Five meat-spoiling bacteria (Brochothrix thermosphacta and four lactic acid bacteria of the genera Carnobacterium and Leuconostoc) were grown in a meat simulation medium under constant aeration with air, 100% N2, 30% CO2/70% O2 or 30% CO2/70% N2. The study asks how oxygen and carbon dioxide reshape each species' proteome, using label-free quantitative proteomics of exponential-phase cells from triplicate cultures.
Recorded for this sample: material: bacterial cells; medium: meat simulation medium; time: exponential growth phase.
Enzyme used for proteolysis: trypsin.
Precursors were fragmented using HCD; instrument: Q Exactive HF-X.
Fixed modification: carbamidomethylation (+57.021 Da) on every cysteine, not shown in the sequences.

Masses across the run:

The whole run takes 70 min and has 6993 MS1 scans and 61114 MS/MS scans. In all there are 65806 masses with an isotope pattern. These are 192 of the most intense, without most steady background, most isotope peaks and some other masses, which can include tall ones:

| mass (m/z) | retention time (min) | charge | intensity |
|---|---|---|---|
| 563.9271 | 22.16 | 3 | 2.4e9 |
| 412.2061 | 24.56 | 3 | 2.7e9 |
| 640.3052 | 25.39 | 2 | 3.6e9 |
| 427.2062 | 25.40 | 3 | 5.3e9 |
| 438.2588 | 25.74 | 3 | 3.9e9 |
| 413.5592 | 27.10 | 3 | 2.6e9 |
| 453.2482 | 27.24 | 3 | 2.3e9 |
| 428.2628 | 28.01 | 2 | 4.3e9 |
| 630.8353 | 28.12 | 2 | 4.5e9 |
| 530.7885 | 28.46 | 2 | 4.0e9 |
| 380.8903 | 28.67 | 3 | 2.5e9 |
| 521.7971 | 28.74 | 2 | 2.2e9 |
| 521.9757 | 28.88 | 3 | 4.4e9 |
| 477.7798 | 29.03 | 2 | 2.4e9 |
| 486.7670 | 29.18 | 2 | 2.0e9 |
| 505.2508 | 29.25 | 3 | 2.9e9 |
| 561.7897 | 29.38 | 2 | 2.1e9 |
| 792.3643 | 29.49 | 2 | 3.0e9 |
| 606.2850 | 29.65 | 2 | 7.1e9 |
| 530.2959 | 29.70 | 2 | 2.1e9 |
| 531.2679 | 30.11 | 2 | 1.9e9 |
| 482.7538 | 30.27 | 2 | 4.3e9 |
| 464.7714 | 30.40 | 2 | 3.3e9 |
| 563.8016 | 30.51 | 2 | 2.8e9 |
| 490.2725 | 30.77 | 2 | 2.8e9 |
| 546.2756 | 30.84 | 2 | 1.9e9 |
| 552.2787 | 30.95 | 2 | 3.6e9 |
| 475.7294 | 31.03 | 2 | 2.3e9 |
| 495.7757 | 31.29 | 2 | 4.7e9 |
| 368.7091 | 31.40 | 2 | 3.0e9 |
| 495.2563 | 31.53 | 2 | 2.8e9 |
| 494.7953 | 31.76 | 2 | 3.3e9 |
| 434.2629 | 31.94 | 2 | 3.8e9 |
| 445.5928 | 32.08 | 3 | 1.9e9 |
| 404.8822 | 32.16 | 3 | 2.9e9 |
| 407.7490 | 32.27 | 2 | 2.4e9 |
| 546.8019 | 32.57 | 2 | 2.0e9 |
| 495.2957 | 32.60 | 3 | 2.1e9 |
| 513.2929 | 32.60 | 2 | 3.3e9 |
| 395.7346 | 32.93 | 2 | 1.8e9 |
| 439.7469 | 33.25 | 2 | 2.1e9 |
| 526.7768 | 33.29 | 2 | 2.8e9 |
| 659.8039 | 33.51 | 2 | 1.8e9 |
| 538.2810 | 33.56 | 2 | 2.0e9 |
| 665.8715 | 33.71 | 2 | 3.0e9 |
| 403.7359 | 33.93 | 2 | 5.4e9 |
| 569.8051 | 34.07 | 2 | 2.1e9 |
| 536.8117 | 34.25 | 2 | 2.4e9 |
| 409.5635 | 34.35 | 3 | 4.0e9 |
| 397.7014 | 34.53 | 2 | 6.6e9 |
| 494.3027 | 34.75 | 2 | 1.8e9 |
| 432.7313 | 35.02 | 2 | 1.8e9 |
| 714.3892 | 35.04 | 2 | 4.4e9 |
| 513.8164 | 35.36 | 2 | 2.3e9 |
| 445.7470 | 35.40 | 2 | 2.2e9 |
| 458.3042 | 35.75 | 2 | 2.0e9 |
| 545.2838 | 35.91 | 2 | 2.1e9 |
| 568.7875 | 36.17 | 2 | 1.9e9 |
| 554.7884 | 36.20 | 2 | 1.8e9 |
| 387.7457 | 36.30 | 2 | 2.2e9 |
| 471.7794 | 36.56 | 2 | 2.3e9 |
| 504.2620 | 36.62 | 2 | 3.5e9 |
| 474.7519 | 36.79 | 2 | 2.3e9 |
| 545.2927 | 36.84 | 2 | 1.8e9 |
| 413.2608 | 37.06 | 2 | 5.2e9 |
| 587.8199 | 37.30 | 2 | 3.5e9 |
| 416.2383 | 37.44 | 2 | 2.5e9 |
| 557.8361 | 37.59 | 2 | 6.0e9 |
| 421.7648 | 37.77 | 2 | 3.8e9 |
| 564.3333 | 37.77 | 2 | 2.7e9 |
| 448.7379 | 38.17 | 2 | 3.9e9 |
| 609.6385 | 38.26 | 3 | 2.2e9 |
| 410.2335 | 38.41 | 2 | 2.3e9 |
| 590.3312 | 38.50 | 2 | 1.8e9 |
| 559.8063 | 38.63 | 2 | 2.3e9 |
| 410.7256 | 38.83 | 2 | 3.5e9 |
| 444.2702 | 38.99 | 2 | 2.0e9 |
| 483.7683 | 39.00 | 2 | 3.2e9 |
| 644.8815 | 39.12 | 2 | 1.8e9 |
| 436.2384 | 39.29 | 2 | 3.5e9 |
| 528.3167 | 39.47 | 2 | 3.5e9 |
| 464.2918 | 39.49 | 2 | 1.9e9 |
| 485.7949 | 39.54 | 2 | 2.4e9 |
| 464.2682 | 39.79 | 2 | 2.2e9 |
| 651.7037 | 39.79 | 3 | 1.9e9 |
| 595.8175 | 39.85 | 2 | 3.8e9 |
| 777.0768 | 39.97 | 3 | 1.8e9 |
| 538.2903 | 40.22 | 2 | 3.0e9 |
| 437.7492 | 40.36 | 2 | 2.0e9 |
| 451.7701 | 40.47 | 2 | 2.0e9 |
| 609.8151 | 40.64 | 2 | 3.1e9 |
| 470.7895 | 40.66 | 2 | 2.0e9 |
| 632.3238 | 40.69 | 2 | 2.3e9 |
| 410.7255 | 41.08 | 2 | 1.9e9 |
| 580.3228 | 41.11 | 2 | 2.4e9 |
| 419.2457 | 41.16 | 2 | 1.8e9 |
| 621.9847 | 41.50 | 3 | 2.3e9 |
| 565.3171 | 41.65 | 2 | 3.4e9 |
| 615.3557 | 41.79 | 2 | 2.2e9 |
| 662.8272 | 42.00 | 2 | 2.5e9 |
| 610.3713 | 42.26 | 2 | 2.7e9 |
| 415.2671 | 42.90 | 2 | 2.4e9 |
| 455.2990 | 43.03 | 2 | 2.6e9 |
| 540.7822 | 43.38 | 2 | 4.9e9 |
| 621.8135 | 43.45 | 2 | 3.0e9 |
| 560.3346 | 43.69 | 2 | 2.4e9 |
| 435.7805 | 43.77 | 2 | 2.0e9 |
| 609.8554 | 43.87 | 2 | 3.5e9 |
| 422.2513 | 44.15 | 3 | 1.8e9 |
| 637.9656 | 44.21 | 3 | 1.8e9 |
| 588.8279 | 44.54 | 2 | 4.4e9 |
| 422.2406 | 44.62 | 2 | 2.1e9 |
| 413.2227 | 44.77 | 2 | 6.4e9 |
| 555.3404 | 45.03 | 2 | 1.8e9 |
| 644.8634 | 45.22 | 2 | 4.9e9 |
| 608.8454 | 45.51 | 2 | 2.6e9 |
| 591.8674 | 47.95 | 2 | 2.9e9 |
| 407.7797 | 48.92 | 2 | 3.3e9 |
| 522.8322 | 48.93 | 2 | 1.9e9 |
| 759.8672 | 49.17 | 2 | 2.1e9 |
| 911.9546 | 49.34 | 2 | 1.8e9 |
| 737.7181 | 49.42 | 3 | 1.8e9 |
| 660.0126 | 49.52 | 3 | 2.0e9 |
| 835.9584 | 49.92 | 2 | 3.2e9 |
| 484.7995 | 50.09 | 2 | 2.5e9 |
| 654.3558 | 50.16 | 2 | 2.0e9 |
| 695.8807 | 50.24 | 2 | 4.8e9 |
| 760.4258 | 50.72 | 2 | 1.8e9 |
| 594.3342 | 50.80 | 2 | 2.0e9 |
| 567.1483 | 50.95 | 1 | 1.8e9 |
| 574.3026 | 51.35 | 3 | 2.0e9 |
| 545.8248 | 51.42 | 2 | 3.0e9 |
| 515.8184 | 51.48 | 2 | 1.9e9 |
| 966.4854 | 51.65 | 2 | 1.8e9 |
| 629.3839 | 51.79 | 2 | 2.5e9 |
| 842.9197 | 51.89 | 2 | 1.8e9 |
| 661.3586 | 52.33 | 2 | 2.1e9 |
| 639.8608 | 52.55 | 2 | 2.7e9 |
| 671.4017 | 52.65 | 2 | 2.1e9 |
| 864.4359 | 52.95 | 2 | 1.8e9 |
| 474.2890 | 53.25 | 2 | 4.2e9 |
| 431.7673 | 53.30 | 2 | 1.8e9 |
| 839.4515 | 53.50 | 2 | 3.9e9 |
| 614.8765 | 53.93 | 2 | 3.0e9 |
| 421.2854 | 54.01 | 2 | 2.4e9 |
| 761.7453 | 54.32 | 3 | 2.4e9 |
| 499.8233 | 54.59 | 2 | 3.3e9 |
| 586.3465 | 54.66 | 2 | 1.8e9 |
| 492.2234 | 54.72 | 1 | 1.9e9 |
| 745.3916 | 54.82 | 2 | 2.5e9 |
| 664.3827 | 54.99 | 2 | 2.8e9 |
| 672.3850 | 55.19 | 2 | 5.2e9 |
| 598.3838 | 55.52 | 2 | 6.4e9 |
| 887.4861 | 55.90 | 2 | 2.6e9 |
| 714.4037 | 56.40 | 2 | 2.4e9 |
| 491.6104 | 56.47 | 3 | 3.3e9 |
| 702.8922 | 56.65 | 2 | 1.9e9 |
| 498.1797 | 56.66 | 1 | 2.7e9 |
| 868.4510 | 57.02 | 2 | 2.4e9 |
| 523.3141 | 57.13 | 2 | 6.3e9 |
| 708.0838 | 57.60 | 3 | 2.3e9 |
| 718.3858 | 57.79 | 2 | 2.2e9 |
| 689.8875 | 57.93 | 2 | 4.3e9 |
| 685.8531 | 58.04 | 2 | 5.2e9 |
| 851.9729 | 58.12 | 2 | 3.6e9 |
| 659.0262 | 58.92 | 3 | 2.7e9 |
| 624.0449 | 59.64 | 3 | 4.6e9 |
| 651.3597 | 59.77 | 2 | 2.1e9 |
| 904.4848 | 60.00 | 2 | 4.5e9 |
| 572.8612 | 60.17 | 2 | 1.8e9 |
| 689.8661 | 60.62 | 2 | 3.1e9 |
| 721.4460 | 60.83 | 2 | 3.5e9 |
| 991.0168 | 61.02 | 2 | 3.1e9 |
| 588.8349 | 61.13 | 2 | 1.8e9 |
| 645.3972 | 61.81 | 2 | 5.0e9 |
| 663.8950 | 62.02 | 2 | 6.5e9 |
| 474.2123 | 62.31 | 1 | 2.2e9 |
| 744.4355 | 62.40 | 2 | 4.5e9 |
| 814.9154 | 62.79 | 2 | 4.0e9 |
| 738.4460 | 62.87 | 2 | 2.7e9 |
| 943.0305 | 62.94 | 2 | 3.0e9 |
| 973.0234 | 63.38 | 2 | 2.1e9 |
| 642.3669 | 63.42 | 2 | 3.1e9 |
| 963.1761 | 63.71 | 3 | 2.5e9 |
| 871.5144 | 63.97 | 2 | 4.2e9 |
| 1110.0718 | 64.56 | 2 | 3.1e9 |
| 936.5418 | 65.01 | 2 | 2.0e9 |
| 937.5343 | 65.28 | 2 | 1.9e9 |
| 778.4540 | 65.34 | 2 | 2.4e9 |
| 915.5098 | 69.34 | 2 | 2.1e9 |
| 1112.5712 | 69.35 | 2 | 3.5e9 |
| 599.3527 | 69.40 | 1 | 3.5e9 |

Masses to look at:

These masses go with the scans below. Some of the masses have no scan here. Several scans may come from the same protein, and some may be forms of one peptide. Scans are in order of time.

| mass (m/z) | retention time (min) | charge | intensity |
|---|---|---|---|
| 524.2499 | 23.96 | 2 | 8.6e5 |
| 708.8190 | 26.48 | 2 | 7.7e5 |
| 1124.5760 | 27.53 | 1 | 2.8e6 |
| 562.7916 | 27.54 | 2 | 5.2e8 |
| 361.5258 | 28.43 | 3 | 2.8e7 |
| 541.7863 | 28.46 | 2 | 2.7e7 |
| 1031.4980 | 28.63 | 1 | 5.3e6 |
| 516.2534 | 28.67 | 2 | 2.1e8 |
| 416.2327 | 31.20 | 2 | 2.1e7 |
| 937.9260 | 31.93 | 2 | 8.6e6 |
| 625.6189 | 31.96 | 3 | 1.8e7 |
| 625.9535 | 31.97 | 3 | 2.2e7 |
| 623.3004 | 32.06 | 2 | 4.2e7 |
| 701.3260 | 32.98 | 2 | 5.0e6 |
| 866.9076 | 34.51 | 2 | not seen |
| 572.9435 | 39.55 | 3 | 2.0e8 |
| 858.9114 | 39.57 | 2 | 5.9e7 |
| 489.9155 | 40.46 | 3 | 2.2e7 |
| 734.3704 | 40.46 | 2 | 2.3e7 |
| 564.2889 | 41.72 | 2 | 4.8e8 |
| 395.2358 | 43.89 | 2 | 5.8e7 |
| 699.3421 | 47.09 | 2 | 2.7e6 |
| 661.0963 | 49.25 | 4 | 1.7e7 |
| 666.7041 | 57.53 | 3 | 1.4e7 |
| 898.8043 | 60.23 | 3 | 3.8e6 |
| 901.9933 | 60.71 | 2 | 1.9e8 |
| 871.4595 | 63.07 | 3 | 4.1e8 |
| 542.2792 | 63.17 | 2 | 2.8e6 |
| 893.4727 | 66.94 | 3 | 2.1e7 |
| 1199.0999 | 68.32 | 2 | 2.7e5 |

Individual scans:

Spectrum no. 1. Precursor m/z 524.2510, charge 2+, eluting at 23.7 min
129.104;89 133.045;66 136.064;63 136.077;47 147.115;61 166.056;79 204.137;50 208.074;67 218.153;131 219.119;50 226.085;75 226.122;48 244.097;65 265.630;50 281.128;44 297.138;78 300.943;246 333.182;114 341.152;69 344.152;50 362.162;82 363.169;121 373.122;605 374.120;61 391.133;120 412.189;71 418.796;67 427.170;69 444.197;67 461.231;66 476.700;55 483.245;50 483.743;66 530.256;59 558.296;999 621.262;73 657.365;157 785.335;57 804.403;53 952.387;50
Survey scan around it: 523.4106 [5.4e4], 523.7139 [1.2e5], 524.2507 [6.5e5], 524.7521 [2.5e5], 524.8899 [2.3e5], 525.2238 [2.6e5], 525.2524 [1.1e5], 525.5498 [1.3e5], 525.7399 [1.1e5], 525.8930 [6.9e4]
Annotated peaks: y1 +K = 147.115 | y2 +A = 218.153 | y3 +D = 333.182 | y5 +PQ = 558.296 | y6 +V = 657.365 | y7 +M(+15.99) = 804.403 | b2 +EN = 244.097 | b3 +M(+15.99) = 391.133 | y1-H2O = 129.104 | b2-H2O = 226.085 | b3-H2O = 373.122 | internal PQ = 226.122 | internal PQD = 341.152 | internal PQDA = 412.189
Interpretation: ENM(+15.99)VPQDAK
Match confidence: confident, 99%

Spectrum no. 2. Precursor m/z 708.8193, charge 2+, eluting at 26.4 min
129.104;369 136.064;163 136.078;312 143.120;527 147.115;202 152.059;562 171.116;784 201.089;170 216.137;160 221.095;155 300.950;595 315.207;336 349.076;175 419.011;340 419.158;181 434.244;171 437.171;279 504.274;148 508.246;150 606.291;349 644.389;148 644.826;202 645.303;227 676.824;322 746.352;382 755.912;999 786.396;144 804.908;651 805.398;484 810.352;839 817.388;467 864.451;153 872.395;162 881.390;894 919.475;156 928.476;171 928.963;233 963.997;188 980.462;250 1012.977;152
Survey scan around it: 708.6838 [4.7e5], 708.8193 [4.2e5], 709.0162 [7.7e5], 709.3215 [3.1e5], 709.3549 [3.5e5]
Annotated peaks: y4 = 434.244 | y6 +GD = 606.291 | y8 +GM(+15.99) = 810.352 | y9 +A = 881.390 | y10 +V = 980.462 | b2 +YG = 221.095 | b4 +SE = 437.171 | y8-CH4SO = 746.352 | y9-CH4SO = 817.388 | b4-H2O = 419.158 | imm. Y = 136.078
Interpretation: YGSEVAGM(+15.99)GDTASR
Match confidence: fairly confident, 90%

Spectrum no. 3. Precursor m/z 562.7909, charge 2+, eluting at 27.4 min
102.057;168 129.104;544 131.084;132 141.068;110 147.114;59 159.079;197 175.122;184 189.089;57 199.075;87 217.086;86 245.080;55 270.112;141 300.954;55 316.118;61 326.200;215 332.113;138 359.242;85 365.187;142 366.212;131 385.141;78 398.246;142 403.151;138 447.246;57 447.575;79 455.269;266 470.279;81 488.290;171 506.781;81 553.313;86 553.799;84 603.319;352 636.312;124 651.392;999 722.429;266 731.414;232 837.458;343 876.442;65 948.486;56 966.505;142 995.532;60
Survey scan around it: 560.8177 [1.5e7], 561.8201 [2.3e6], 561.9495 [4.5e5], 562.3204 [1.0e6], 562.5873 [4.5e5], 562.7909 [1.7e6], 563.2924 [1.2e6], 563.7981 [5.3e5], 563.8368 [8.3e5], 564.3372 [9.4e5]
Annotated peaks: y1 +K = 147.114 | y4 +PGP = 398.246 | y5 +G = 455.269 | y7 +PV = 651.392 | y7^2 = 326.200 | y8 +A = 722.429 | y9 +D = 837.458 | y10 +E = 966.505 | b2 +AS = 159.079 | b4 +ED = 403.151 | y1-H2O = 129.104 | y10-H2O = 948.486 | b2-H2O = 141.068 | b3-H2O = 270.112 | b4-H2O = 385.141 | a2 = 131.084 | internal SE-CO = 189.089 | internal SE-H2O = 199.075 | internal SE = 217.086 | internal ED = 245.080 | internal EDA = 316.118 | internal SED = 332.113 | imm. E = 102.057
Interpretation: ASEDAPVGPGPK
Match confidence: confident, 99%

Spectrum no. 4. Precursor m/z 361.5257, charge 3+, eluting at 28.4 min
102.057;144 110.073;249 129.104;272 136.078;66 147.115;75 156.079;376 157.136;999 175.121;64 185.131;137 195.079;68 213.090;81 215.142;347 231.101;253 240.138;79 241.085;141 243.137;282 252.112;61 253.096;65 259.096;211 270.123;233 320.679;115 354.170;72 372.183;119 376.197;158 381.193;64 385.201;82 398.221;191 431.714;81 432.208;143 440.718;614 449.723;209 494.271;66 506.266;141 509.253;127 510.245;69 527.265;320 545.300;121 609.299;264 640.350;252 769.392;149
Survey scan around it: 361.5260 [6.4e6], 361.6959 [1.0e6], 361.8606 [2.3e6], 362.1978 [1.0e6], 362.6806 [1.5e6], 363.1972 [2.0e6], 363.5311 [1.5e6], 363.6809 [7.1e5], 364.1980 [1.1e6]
Annotated peaks: y1 +H = 156.079 | y2 +N = 270.123 | y3 +K = 398.221 | y4 +E = 527.265 | y5 +I = 640.350 | y5^2 = 320.679 | y6 +E = 769.392 | y6^2 = 385.201 | y7^2 +E = 449.723 | y8^2 +L = 506.266 | b2 +AL = 185.131 | y2-H2O = 252.112 | y2-NH3 = 253.096 | y3-NH3 = 381.193 | y4-H2O = 509.253 | y6-H2O^2 = 376.197 | y7-H2O^2 = 440.718 | a2 = 157.136 | internal LE-CO = 215.142 | internal EE-CO = 231.101 | internal EE-H2O = 241.085 | internal LE = 243.137 | internal EE = 259.096 | internal LEE-H2O = 354.170 | internal LEE = 372.183 | imm. E = 102.057 | imm. H = 110.073
Interpretation: ALEEIEKNH
Match confidence: confident, 99%

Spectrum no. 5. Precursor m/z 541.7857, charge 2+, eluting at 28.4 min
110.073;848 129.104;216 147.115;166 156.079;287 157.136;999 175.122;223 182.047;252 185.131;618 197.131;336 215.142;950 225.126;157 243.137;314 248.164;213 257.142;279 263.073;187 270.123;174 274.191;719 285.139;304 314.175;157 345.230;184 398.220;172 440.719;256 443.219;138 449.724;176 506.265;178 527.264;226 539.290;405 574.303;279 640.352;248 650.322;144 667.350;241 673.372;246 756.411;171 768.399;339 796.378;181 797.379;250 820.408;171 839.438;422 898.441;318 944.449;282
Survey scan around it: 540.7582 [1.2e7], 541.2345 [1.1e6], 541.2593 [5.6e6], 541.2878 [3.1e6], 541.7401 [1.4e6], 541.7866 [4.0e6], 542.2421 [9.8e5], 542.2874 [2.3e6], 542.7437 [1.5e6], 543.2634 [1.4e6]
Same neutral mass as scan 4, in a different charge state and at about the same time. Shared peaks include scan 4's b2, y1, y2, y3, y4, y5, y7^2 and y8^2.
Annotated peaks: y1 +H = 156.079 | y2 +N = 270.123 | y3 +K = 398.220 | y4 +E = 527.264 | y5 +I = 640.352 | y7 +EE = 898.441 | y7^2 = 449.724 | y8^2 +L = 506.265 | b2 +AL = 185.131 | b3 +E = 314.175 | b4 +E = 443.219 | y7-H2O^2 = 440.719 | a2 = 157.136 | imm. H = 110.073
Interpretation: ALEEIEKNH
Match confidence: confident, 99%
Likely also present: ELATQYQTK, 2+, precursor 541.29. Ions: y1 = 147.115 | b2 = 243.137 | y2 = 248.164 | y4 = 539.290 | y5 = 667.350 | y6 = 768.399 | y7 = 839.438

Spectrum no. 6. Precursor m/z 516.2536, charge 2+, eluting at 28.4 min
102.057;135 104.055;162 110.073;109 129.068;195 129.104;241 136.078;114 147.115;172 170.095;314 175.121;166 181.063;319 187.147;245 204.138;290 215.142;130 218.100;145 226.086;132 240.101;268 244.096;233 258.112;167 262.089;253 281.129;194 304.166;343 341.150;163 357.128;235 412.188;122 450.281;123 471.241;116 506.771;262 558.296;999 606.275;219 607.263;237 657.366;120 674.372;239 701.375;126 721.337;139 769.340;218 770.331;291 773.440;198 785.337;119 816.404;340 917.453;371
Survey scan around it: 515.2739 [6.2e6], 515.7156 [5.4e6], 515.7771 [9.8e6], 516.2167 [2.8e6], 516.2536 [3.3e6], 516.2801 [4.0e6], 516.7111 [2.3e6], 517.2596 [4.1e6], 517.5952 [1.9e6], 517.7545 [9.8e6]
Against scan 1, the neutral mass is about 15.99 Da lighter. The peaks in common include that scan's b2, y1, y5 and y6.
Annotated peaks: y1 +K = 147.115 | y5 = 558.296 | y6 +V = 657.366 | b2 +EN = 244.096 | b2-H2O = 226.086 | b3-H2O = 357.128 | a1 = 102.057 | imm. M = 104.055
Interpretation: ENMVPQDAK
Match confidence: confident, 98%

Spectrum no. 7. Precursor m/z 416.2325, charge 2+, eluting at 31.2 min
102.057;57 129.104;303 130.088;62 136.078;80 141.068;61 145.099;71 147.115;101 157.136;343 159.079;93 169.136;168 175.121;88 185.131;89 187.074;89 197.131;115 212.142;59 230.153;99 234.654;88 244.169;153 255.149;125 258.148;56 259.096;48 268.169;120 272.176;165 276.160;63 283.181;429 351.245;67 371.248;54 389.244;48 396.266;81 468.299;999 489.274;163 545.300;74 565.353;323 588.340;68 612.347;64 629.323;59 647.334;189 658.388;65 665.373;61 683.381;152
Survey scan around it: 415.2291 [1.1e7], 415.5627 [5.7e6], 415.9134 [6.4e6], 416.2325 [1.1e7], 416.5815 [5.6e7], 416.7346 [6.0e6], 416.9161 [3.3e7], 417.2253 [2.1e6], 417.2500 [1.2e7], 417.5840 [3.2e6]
Against scan 4, the neutral mass is about 251.10 Da lighter. The peaks in common include scan 4's b2. Moved by the same mass: scan 4's y3 to 147.115 (y1 here), y4 to 276.160 (y2 here), y5 to 389.244 (y3 here).
Annotated peaks: y1 +K = 147.115 | y2 +E = 276.160 | y3 +I = 389.244 | y5 +EE = 647.334 | b2 +AL = 185.131 | y1-H2O = 129.104 | y1-NH3 = 130.088 | y2-H2O = 258.148 | y5-H2O = 629.323 | a2 = 157.136 | imm. E = 102.057
Interpretation: ALEEIEK
Match confidence: fairly confident, 95%
Likely also present: KVSTELVTGSPK, 3+, precursor 415.91. Ions: y2 = 244.169 | y5 = 489.274 | b5 = 545.300 | y6 = 588.340 | b6 = 658.388

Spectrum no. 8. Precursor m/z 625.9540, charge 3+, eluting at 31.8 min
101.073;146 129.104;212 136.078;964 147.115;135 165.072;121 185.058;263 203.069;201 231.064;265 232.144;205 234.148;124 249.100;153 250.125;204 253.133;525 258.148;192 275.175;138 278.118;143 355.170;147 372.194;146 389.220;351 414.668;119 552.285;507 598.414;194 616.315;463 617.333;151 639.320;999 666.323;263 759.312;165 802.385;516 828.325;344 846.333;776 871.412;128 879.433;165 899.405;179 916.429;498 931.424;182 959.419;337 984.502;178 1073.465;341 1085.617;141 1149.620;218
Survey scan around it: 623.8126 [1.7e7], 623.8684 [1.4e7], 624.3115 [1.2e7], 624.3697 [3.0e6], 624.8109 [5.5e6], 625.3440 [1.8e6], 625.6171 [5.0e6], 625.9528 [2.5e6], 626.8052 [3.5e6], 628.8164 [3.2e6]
Annotated peaks: y1 +K = 147.115 | y2 +Q = 275.175 | y3 +N = 389.220 | y4 +Y = 552.285 | y5 +S = 639.320 | y6 +Y = 802.385 | y7 +N = 916.429 | b2 +DD = 231.064 | b7 = 846.333 | b8 +I = 959.419 | b9 +N = 1073.465 | y1-H2O = 129.104 | y2-NH3 = 258.148 | y3-NH3 = 372.194 | y7-NH3 = 899.405 | y14-H2O^2 = 871.412 | b7-H2O = 828.325 | b7-H2O^2 = 414.668 | a2 = 203.069 | a8 = 931.424 | internal NY = 278.118 | imm. Q = 101.073 | imm. Y = 136.078
Interpretation: DDQDRESINYSYNQK with an M+1 precursor
Match confidence: confident, 99%

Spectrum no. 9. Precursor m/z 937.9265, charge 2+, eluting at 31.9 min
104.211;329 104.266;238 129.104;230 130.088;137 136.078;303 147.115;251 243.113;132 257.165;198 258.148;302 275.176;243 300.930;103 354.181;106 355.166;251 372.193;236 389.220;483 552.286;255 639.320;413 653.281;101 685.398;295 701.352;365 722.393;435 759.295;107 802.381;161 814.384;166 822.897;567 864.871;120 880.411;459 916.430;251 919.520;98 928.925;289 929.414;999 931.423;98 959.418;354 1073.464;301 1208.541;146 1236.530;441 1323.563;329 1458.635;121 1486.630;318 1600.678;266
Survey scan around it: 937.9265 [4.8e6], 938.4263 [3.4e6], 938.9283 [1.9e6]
Annotated peaks: y1 +K = 147.115 | y2 +Q = 275.176 | y3 +N = 389.220 | y4 +Y = 552.286 | y5 +S = 639.320 | y6 +Y = 802.381 | y7 +N = 916.430 | y11^2 = 701.352 | y13^2 +QD = 822.897 | y14^2 +D = 880.411 | b6 = 759.295 | b8 +SI = 959.418 | b9 +N = 1073.464 | b10 +Y = 1236.530 | b11 +S = 1323.563 | b12 +Y = 1486.630 | b13 +N = 1600.678 | b14^2 +Q = 864.871 | y1-H2O = 129.104 | y1-NH3 = 130.088 | y2-H2O = 257.165 | y2-NH3 = 258.148 | y3-NH3 = 372.193 | y13-NH3^2 = 814.384 | b11-H2O^2 = 653.281 | a8 = 931.423 | a10 = 1208.541 | a12 = 1458.635 | precursor-H2O^2 = 928.925 | precursor-NH3^2 = 929.414 | internal NQ = 243.113 | imm. Y = 136.078
Interpretation: DDQDRESINYSYNQK
Match confidence: confident, 99%

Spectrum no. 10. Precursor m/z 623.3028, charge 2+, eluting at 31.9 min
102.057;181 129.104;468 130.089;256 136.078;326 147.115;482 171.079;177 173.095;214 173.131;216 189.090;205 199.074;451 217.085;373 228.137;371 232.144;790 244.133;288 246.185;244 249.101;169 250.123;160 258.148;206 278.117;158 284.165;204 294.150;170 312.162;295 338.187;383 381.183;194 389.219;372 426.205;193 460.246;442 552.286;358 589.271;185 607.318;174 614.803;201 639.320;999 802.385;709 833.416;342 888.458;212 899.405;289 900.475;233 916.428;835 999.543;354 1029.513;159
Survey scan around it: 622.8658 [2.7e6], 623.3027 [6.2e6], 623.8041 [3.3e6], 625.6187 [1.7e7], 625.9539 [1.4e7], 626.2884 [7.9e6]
Relative to scan 9, the neutral mass is about 629.25 Da lighter. Recurring here: that scan's y1, y3, y4, y5, y6 and y7.
Annotated peaks: y1 +K = 147.115 | y3 +NQ = 389.219 | y4 +Y = 552.286 | y5 +S = 639.320 | y6 +Y = 802.385 | y7 +N = 916.428 | y8 +I = 1029.513 | b2 +ES = 217.085 | y1-H2O = 129.104 | y1-NH3 = 130.089 | y2-NH3 = 258.148 | y7-NH3 = 899.405 | b2-H2O = 199.074 | b3-H2O = 312.162 | b4-H2O = 426.205 | b5-H2O = 589.271 | a1 = 102.057 | a2 = 189.090 | internal IN = 228.137 | internal NY-CO = 250.123 | internal NY = 278.117 | imm. Y = 136.078
Interpretation: ESINYSYNQK
Match confidence: confident, 99%

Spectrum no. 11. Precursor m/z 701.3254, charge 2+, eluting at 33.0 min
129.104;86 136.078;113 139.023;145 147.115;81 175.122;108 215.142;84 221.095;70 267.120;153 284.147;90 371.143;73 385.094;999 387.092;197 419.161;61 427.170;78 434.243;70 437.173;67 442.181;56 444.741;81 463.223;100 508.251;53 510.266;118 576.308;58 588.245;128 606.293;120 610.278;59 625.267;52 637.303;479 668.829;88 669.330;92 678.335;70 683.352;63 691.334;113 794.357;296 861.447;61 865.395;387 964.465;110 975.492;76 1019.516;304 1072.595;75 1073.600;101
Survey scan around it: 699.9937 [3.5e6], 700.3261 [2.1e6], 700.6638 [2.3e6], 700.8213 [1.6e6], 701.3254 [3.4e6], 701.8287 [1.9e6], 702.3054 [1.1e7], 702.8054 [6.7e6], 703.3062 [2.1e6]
Annotated peaks: y1 +R = 175.122 | y4 +TAS = 434.243 | y6 +GD = 606.293 | y8 +GM = 794.357 | y9 +A = 865.395 | y10 +V = 964.465 | b2 +YG = 221.095 | b4 +SE = 437.173 | y13-H2O^2 = 610.278 | b4-H2O = 419.161 | imm. Y = 136.078
Interpretation: YGSEVAGMGDTASR with an M+1 precursor
Match confidence: confident, 99%

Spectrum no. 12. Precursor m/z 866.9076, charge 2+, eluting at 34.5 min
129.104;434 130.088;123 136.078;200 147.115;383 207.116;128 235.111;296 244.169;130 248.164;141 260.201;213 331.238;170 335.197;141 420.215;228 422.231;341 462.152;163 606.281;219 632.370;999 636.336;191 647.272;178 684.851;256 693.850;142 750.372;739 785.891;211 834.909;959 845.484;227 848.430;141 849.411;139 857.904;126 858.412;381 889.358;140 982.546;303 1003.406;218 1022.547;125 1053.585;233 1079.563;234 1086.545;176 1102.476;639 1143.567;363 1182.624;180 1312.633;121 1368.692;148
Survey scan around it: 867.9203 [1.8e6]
Annotated peaks: y1 +K = 147.115 | y2 +L = 260.201 | y3 +A = 331.238 | y10 = 1086.545 | y11 +G = 1143.567 | y12^2 +K = 636.336 | y13^2 +D = 693.850 | b5 = 462.152 | b7 +KG = 647.272 | y1-H2O = 129.104 | y1-NH3 = 130.088 | y10-CH4SO = 1022.547 | y11-CH4SO = 1079.563 | y13-H2O = 1368.692 | y13-H2O^2 = 684.851 | precursor-CH4SO^2 = 834.909 | precursor-H2O^2 = 857.904 | imm. Y = 136.078
Interpretation: GSSDDKGPGM(+15.99)AGYYALK
Match confidence: fairly confident, 90%
Likely also present: YAMGEEAHNVPISSTK, 2+, precursor 867.43. Ions: b2 = 235.111 | y2 = 248.164 | y3 = 335.197 | y4 = 422.231 | y6 = 632.370 | y8 = 845.484 | b8 = 889.358 | y9 = 982.546 | b9 = 1003.406 | y10 = 1053.585 | b10 = 1102.476 | y11 = 1182.624

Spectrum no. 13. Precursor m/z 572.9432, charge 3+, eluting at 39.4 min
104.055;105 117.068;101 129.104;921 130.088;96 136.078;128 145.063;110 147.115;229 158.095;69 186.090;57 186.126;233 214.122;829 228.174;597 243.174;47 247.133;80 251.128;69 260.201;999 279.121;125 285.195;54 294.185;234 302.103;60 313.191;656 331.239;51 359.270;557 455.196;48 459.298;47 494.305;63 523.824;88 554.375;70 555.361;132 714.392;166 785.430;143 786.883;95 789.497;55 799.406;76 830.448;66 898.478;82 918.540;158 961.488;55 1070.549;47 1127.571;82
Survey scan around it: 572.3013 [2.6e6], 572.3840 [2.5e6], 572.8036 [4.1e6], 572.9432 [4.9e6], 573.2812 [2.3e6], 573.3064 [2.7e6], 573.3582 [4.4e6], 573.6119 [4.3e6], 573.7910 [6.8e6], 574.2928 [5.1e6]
Relative to scan 12, the neutral mass is about 15.99 Da lighter. The peaks in common include that scan's y1, y2 and y3. Moved by the same mass: scan 12's y10 to 1070.549, y11 to 1127.571.
Annotated peaks: y1 +K = 147.115 | y2 +L = 260.201 | y3 +A = 331.239 | y4 +Y = 494.305 | y6 +GY = 714.392 | y7 +A = 785.430 | y10 +PGM = 1070.549 | y11 +G = 1127.571 | y15^2 = 786.883 | b2 +GS = 145.063 | y1-H2O = 129.104 | y1-NH3 = 130.088 | y2-NH3 = 243.174 | a2 = 117.068 | internal AGYY = 455.196 | imm. M = 104.055 | imm. Y = 136.078
Interpretation: GSSDDKGPGMAGYYALK
Match confidence: confident, 99%

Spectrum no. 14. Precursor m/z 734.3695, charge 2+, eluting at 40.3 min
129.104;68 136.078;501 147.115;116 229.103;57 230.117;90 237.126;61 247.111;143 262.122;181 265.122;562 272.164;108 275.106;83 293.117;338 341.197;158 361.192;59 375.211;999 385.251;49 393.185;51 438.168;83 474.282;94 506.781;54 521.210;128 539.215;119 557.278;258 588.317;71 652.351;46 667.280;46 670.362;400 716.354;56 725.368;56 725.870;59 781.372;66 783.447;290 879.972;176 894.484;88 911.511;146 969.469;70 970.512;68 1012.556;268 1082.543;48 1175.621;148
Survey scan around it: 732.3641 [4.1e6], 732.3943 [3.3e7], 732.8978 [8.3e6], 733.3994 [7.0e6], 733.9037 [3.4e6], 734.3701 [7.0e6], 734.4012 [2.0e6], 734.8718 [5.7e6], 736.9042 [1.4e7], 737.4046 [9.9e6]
Annotated peaks: y1 +K = 147.115 | y3 +GH = 341.197 | y5 +TD = 557.278 | y6 +I = 670.362 | y7 +I = 783.447 | y8 +Q = 911.511 | y9 +T = 1012.556 | y9^2 = 506.781 | y10 +Y = 1175.621 | y10^2 = 588.317 | b2 +EY = 293.117 | y1-H2O = 129.104 | y6-H2O = 652.351 | y8-NH3 = 894.484 | b2-H2O = 275.106 | b3-H2O = 438.168 | b5-H2O = 667.280 | a2 = 265.122 | precursor-H2O^2 = 725.368 | internal TQ = 230.117 | internal YTQ = 393.185 | imm. Y = 136.078 | precursor-H2O^2 13C = 725.870
Interpretation: EYYTQIITDGHK
Match confidence: confident, 99%

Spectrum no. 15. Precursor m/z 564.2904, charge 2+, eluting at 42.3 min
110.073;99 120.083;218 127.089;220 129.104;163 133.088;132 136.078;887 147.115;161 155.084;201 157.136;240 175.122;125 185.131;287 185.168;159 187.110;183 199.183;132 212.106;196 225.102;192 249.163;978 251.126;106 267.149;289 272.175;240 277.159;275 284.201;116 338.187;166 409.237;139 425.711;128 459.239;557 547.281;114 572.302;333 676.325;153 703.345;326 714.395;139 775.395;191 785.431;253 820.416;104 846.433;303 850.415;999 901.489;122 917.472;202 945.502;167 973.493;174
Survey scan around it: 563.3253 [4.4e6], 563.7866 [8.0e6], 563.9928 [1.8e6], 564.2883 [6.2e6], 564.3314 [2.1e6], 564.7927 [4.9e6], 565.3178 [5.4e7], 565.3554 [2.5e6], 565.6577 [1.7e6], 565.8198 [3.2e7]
Compared with scan 13, this peptide measures about 589.24 Da lighter. Recurring here: that scan's y1, y6 and y7.
Annotated peaks: y1 +K = 147.115 | y6 = 714.395 | y7 +A = 785.431 | y9 +GM = 973.493 | b2 +GP = 155.084 | b3 +G = 212.106 | y1-H2O = 129.104 | a2 = 127.089 | imm. Y = 136.078
Interpretation: GPGMAGYYALK
Match confidence: fairly confident, 90%
Likely also present: YIFMYHPR, 2+, precursor 563.79. Ions: y1 = 175.122 | y2 = 272.175 | b2 = 277.159 | y3 = 409.237 | y4 = 572.302 | y5 = 703.345 | y6 = 850.415

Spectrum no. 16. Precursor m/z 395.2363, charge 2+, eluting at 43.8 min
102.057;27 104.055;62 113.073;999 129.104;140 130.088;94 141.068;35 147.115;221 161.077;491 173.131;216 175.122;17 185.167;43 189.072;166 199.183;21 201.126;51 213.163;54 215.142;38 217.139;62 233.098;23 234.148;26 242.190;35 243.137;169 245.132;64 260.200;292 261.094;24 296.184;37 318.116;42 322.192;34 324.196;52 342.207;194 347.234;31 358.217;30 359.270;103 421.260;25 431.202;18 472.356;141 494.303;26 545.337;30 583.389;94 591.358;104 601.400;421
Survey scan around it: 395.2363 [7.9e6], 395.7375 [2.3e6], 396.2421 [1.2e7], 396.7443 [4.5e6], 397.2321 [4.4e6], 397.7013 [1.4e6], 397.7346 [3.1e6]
Annotated peaks: y1 +K = 147.115 | y2 +I = 260.200 | y3 +V = 359.270 | y5 +LE = 601.400 | b2 +GM = 189.072 | b4 +LE = 431.202 | y1-H2O = 129.104 | y1-NH3 = 130.088 | y2-H2O = 242.190 | y5-H2O = 583.389 | a2 = 161.077 | internal VI-CO = 185.167 | internal VI = 213.163 | internal LE-CO = 215.142 | internal LE = 243.137 | internal LEV-H2O = 324.196 | internal LEV = 342.207 | imm. E = 102.057 | imm. M = 104.055
Interpretation: GMLEVIK
Match confidence: tentative, 55%
Competing matches: GMELVIK [tentative, 40%]

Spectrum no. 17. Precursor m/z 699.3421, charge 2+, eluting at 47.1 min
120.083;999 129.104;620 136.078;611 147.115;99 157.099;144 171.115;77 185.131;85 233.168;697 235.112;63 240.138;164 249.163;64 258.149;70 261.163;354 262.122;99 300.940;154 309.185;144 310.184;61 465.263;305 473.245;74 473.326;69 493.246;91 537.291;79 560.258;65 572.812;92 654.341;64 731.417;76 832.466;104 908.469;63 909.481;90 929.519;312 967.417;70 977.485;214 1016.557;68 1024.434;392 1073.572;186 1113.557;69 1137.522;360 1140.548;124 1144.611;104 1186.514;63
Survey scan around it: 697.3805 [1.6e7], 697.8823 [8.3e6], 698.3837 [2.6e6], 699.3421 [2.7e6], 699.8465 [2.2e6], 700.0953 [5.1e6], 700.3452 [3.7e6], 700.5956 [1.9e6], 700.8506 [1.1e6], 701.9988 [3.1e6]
Annotated peaks: y1 +K = 147.115 | y4 +SGW(+15.99) = 493.246 | y8 = 967.417 | y9 +G = 1024.434 | y10 +I = 1137.522 | b2 +FI = 261.163 | y1-H2O = 129.104 | y10-H2O^2 = 560.258 | a2 = 233.168 | internal IG = 171.115 | imm. F = 120.083
Interpretation: FIIGTDEESGW(+15.99)K
Match confidence: tentative, 40%

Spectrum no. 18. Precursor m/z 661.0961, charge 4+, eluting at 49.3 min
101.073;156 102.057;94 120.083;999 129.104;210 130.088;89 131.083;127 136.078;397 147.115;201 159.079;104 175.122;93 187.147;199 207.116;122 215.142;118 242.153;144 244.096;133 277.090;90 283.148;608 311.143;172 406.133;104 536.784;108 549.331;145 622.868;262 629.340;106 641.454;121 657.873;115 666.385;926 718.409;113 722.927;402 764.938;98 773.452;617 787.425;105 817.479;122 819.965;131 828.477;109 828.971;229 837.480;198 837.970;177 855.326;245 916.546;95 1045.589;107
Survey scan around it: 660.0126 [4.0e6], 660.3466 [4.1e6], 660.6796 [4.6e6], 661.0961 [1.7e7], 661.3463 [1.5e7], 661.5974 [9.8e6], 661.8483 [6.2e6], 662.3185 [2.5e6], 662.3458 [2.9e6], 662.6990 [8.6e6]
Annotated peaks: y1 +K = 147.115 | y5 = 641.454 | y10^2 = 549.331 | y11^2 +F = 622.868 | y12^2 +S = 666.385 | y13^2 +L = 722.927 | y14^2 +T = 773.452 | y15^2 +Q = 837.480 | b2 +FY = 311.143 | b7 = 855.326 | y1-H2O = 129.104 | y1-NH3 = 130.088 | y12-NH3^2 = 657.873 | y14-NH3^2 = 764.938 | y15-H2O^2 = 828.477 | y15-NH3^2 = 828.971 | a2 = 283.148 | internal TL-CO = 187.147 | internal TL = 215.142 | internal LQ = 242.153 | internal NE = 244.096 | imm. Q = 101.073 | imm. E = 102.057 | imm. F = 120.083 | imm. Y = 136.078
Interpretation: FYNEDGELQTLSFNGGLDRPLKK
Match confidence: fairly confident, 90%
Likely also present: M(+15.99)EEVVSILEEK, 2+, precursor 661.34. Ions: b2 = 277.090 | b3 = 406.133 | y6 = 718.409 | y7 = 817.479 | y8 = 916.546 | y9 = 1045.589

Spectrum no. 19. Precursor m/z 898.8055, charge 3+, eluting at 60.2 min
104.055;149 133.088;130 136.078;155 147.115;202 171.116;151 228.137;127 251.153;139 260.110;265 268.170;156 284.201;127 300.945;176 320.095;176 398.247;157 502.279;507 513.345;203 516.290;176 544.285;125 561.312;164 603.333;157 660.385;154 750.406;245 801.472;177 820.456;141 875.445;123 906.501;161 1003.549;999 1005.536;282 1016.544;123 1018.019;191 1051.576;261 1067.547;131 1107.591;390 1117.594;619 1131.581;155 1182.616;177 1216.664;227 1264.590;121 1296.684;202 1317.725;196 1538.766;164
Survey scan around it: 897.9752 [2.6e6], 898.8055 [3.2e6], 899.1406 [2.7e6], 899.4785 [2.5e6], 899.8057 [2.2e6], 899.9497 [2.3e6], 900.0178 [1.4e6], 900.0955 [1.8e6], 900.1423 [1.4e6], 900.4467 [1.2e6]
Annotated peaks: y1 +K = 147.115 | y5 = 603.333 | y6 +F = 750.406 | y8 +GV = 906.501 | y9 +P = 1003.549 | y9^2 = 502.279 | y10 +N = 1117.594 | y11 +V = 1216.664 | y12 +T = 1317.725 | y16^2 = 875.445 | y19^2 +DAV = 1018.019 | y20^2 +V = 1067.547 | b2 +LG = 171.116 | b3 +L = 284.201 | b4 +N = 398.247 | b5 +Y = 561.312 | b6 +V = 660.385 | b12 = 1264.590 | b5-NH3 = 544.285 | b11-H2O = 1131.581 | internal LN = 228.137 | internal M(+15.99)GD = 320.095 | imm. M = 104.055 | imm. Y = 136.078
Interpretation: LGLNYVDAVM(+15.99)GDLTVNPGVFHFTAK
Match confidence: confident, 99%

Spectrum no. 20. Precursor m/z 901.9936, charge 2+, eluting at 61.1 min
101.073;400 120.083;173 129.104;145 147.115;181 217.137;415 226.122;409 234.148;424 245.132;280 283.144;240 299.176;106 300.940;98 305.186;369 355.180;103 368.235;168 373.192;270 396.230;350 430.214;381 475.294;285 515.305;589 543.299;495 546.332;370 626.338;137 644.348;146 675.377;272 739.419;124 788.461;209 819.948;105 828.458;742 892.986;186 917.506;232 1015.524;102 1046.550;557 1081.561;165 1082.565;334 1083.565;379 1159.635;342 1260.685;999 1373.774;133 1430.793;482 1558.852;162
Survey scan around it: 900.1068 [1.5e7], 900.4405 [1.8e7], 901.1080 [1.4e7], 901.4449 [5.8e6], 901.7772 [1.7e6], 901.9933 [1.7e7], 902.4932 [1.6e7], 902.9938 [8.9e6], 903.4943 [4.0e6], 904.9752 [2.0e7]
Annotated peaks: y1 +K = 147.115 | y2 +S = 234.148 | y3 +A = 305.186 | y5 +GL = 475.294 | y6 +A = 546.332 | y7 +E = 675.377 | y8 +I = 788.461 | y9 +E = 917.506 | y10 +E = 1046.550 | y11 +I = 1159.635 | y12 +T = 1260.685 | y13 +I = 1373.774 | y14 +G = 1430.793 | y15 +Q = 1558.852 | y16^2 +P = 828.458 | b2 +FP = 245.132 | b3 +Q = 373.192 | b4 +G = 430.214 | b5 +I = 543.299 | b6 +T = 644.348 | b9 +IEE = 1015.524 | y1-H2O = 129.104 | y16-NH3^2 = 819.948 | b3-H2O = 355.180 | b6-H2O = 626.338 | b7-H2O = 739.419 | a2 = 217.137 | a5 = 515.305 | precursor-H2O^2 = 892.986 | internal PQ = 226.122 | internal PQG = 283.144 | internal QGI = 299.176 | internal PQGI = 396.230 | imm. Q = 101.073 | imm. F = 120.083
Interpretation: FPQGITIEEIEAGLASK
Match confidence: confident, 99%

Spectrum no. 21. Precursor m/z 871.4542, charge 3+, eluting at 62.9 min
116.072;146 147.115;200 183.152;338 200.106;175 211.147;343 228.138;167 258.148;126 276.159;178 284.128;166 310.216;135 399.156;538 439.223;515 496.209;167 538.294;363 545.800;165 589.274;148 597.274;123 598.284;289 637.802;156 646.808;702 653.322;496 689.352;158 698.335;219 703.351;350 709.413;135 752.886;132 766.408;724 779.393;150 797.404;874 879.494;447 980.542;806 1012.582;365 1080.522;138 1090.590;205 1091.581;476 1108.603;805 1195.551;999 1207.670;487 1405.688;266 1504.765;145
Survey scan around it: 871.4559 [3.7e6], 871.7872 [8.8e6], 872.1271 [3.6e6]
Annotated peaks: y1 +K = 147.115 | y2 +E = 276.159 | y3 +Y = 439.223 | y4 +V = 538.294 | y5 +D = 653.322 | y6 +L = 766.408 | y7 +L = 879.494 | y8 +T = 980.542 | y9 +Q = 1108.603 | y10 +V = 1207.670 | y12^2 +PL = 709.413 | b2 +AQ = 200.106 | b6 = 698.335 | b7 +V = 797.404 | b10 +PAD = 1080.522 | b11 +D = 1195.551 | b11^2 = 598.284 | b12^2 +P = 646.808 | b13 +L = 1405.688 | b13^2 = 703.351 | b14 +V = 1504.765 | b14^2 = 752.886 | y2-H2O = 258.148 | y9-H2O = 1090.590 | y9-NH3 = 1091.581 | y9-H2O^2 = 545.800 | b3-NH3 = 284.128 | b7-H2O = 779.393 | b11-H2O^2 = 589.274 | b12-H2O^2 = 637.802 | internal PL-CO = 183.152 | internal PL = 211.147 | internal VQ = 228.138 | internal PLV = 310.216 | internal PADD = 399.156 | internal PADDP = 496.209
Interpretation: AQTPHYVPADDPLVQTLLDVYEK
Match confidence: fairly confident, 90%

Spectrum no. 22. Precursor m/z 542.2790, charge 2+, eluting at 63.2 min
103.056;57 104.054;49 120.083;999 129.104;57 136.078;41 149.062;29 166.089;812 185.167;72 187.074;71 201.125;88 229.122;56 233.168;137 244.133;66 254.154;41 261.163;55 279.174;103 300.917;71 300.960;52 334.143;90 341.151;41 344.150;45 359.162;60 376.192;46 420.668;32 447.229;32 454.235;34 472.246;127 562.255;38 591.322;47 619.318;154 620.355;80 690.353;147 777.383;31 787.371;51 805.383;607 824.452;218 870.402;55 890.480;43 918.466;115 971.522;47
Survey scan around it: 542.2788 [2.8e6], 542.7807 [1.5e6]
Annotated peaks: y1 +F = 166.089 | y2 +L = 279.174 | b2 +KD = 244.133 | b3 +D = 359.162 | b4 +L = 472.246 | b5 +F = 619.318 | b6 +A = 690.353 | b7 +D = 805.383 | b8 +L = 918.466 | y2-H2O = 261.163 | y3-H2O = 376.192 | y4-H2O = 447.229 | b3-H2O = 341.151 | b4-H2O = 454.235 | b7-H2O = 787.371 | a5 = 591.322 | a8 = 890.480 | internal AD = 187.074 | internal DL-CO = 201.125 | internal DL = 229.122 | internal FAD = 334.143 | internal DDL = 344.150 | imm. F = 120.083
Interpretation: KDDLFADLF
Match confidence: confident, 99%

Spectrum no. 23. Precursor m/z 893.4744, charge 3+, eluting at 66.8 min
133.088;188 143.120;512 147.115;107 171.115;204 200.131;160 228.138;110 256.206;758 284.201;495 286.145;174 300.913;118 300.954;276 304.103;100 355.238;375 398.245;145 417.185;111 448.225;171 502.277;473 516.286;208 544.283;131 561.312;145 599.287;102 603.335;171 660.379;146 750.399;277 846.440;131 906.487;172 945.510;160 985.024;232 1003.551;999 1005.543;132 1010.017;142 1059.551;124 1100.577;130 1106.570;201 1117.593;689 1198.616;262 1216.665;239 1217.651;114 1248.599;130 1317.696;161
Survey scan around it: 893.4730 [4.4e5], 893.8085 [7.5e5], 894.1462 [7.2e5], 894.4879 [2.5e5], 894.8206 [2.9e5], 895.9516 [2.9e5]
Compared with scan 19, the neutral mass is about 15.99 Da lighter. Shared peaks include scan 19's y5, y6, y8, y9, y9^2, y10, y11 and y12. Moved by the same mass, divided by the ion's charge: that scan's b12 to 1248.599, y19^2 to 1010.017, y20^2 to 1059.551.
Annotated peaks: y1 +K = 147.115 | y5 = 603.335 | y6 +F = 750.399 | y8 +GV = 906.487 | y9 +P = 1003.551 | y9^2 = 502.277 | y10 +N = 1117.593 | y11 +V = 1216.665 | y12 +T = 1317.696 | y19^2 = 1010.017 | y20^2 +V = 1059.551 | b2 +LG = 171.115 | b3 +L = 284.201 | b4 +N = 398.245 | b5 +Y = 561.312 | b6 +V = 660.379 | b8 +DA = 846.440 | b9 +V = 945.510 | b12 +MGD = 1248.599 | y10-NH3 = 1100.577 | b5-NH3 = 544.283 | a2 = 143.120 | a3 = 256.206 | internal LN = 228.138 | internal VDA = 286.145 | internal DAVM = 417.185 | internal GLNY = 448.225
Interpretation: LGLNYVDAVMGDLTVNPGVFHFTAK
Match confidence: confident, 99%

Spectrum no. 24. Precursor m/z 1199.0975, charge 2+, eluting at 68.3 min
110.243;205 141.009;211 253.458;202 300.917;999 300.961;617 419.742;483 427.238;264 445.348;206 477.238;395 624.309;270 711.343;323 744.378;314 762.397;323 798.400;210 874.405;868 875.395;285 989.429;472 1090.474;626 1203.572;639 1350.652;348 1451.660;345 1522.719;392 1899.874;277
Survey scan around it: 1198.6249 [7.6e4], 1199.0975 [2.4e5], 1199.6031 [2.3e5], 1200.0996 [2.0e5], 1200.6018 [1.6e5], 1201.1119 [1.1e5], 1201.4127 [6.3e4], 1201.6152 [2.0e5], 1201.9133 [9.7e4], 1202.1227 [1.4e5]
Annotated peaks: y5 = 477.238 | y6 +F = 624.309 | y7 +S = 711.343 | y8 +Y = 874.405 | y9 +N(+0.98) = 989.429 | y10 +T = 1090.474 | y11 +L = 1203.572 | y12 +F = 1350.652 | y13 +T = 1451.660 | y14 +A = 1522.719 | y17 +TYL = 1899.874 | b5 = 427.238 | b8 +ATY = 762.397 | b8-H2O = 744.378
Interpretation: AGINAATYLATFLTN(+0.98)YSFGSDAK
Match confidence: confident, 98%

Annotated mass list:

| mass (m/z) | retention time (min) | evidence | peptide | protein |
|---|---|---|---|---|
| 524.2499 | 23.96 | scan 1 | ENM(+15.99)VPQDAK | Dipeptidase PepV (A0A2R8A2F6) |
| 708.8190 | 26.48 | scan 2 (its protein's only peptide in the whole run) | YGSEVAGM(+15.99)GDTASR | MFS transporter (A0AAW8RDU5) (rests on one peptide) |
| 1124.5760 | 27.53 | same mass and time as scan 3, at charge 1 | ASEDAPVGPGPK | Dipeptidase PepV (A0A2R8A2F6) |
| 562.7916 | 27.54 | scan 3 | ASEDAPVGPGPK | Dipeptidase PepV (A0A2R8A2F6) |
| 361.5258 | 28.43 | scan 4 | ALEEIEKNH | DUF1093 domain-containing protein (A0A2R7ZZC0) |
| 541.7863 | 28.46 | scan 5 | ALEEIEKNH | DUF1093 domain-containing protein (A0A2R7ZZC0) |
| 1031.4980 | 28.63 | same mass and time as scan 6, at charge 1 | ENMVPQDAK | Dipeptidase PepV (A0A2R8A2F6) |
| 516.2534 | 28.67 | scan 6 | ENMVPQDAK | Dipeptidase PepV (A0A2R8A2F6) |
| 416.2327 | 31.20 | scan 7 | ALEEIEK | DUF1093 domain-containing protein (A0A2R7ZZC0) |
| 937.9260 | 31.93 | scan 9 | DDQDRESINYSYNQK | DUF1093 domain-containing protein (A0A2R7ZZC0) |
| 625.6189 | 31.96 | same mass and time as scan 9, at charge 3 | DDQDRESINYSYNQK | DUF1093 domain-containing protein (A0A2R7ZZC0) |
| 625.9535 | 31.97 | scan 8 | DDQDRESINYSYNQK with an M+1 precursor | DUF1093 domain-containing protein (A0A2R7ZZC0) |
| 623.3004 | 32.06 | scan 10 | ESINYSYNQK | DUF1093 domain-containing protein (A0A2R7ZZC0) |
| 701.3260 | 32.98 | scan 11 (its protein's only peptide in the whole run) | YGSEVAGMGDTASR with an M+1 precursor | MFS transporter (A0AAW8RDU5) (rests on one peptide) |
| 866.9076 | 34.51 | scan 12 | GSSDDKGPGM(+15.99)AGYYALK | Dipeptidase PepV (A0A2R8A2F6) |
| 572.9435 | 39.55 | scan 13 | GSSDDKGPGMAGYYALK | Dipeptidase PepV (A0A2R8A2F6) |
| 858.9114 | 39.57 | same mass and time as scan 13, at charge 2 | GSSDDKGPGMAGYYALK | Dipeptidase PepV (A0A2R8A2F6) |
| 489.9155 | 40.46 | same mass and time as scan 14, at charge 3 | EYYTQIITDGHK | DUF1093 domain-containing protein (A0A2R7ZZC0) |
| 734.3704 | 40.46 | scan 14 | EYYTQIITDGHK | DUF1093 domain-containing protein (A0A2R7ZZC0) |
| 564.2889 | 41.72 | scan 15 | GPGMAGYYALK | Dipeptidase PepV (A0A2R8A2F6) |
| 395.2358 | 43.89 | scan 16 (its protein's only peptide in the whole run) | GMLEVIK (uncertain) | Putative membrane protein (A0A2X0Q5Q8), if the peptide is right (rests on one peptide) |
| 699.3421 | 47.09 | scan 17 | FIIGTDEESGW(+15.99)K (only a guess) | Dipeptidase PepV (A0A2R8A2F6), if the peptide is right |
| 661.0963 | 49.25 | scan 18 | FYNEDGELQTLSFNGGLDRPLKK | DUF1093 domain-containing protein (A0A2R7ZZC0) |
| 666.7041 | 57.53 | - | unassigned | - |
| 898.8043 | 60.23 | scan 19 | LGLNYVDAVM(+15.99)GDLTVNPGVFHFTAK | Dipeptidase PepV (A0A2R8A2F6) |
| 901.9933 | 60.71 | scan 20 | FPQGITIEEIEAGLASK | Dipeptidase PepV (A0A2R8A2F6) |
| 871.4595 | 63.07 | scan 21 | AQTPHYVPADDPLVQTLLDVYEK | Dipeptidase PepV (A0A2R8A2F6) |
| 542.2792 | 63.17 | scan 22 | KDDLFADLF | Dipeptidase PepV (A0A2R8A2F6) |
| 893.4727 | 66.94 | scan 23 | LGLNYVDAVMGDLTVNPGVFHFTAK | Dipeptidase PepV (A0A2R8A2F6) |
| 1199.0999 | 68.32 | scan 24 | AGINAATYLATFLTN(+0.98)YSFGSDAK | Dipeptidase PepV (A0A2R8A2F6) |

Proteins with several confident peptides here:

- Scans 1, 3, 6, 12, 13, 15, 19, 20, 21, 22, 23 and 24: 9 peptides of Dipeptidase PepV (CKN69_13110, A0A2R8A2F6). These scans cover residues 13-21, 35-46, 115-131, 215-223, 274-296, 315-339, 350-366 and 379-401 of its 469 residues. Scan 17 may belong here too.
- Scans 4, 5, 7, 8, 9, 10, 14 and 18: 6 peptides of DUF1093 domain-containing protein (CKN69_01785, A0A2R7ZZC0). These scans cover residues 28-39, 44-81 and 110-118 of its 118 residues.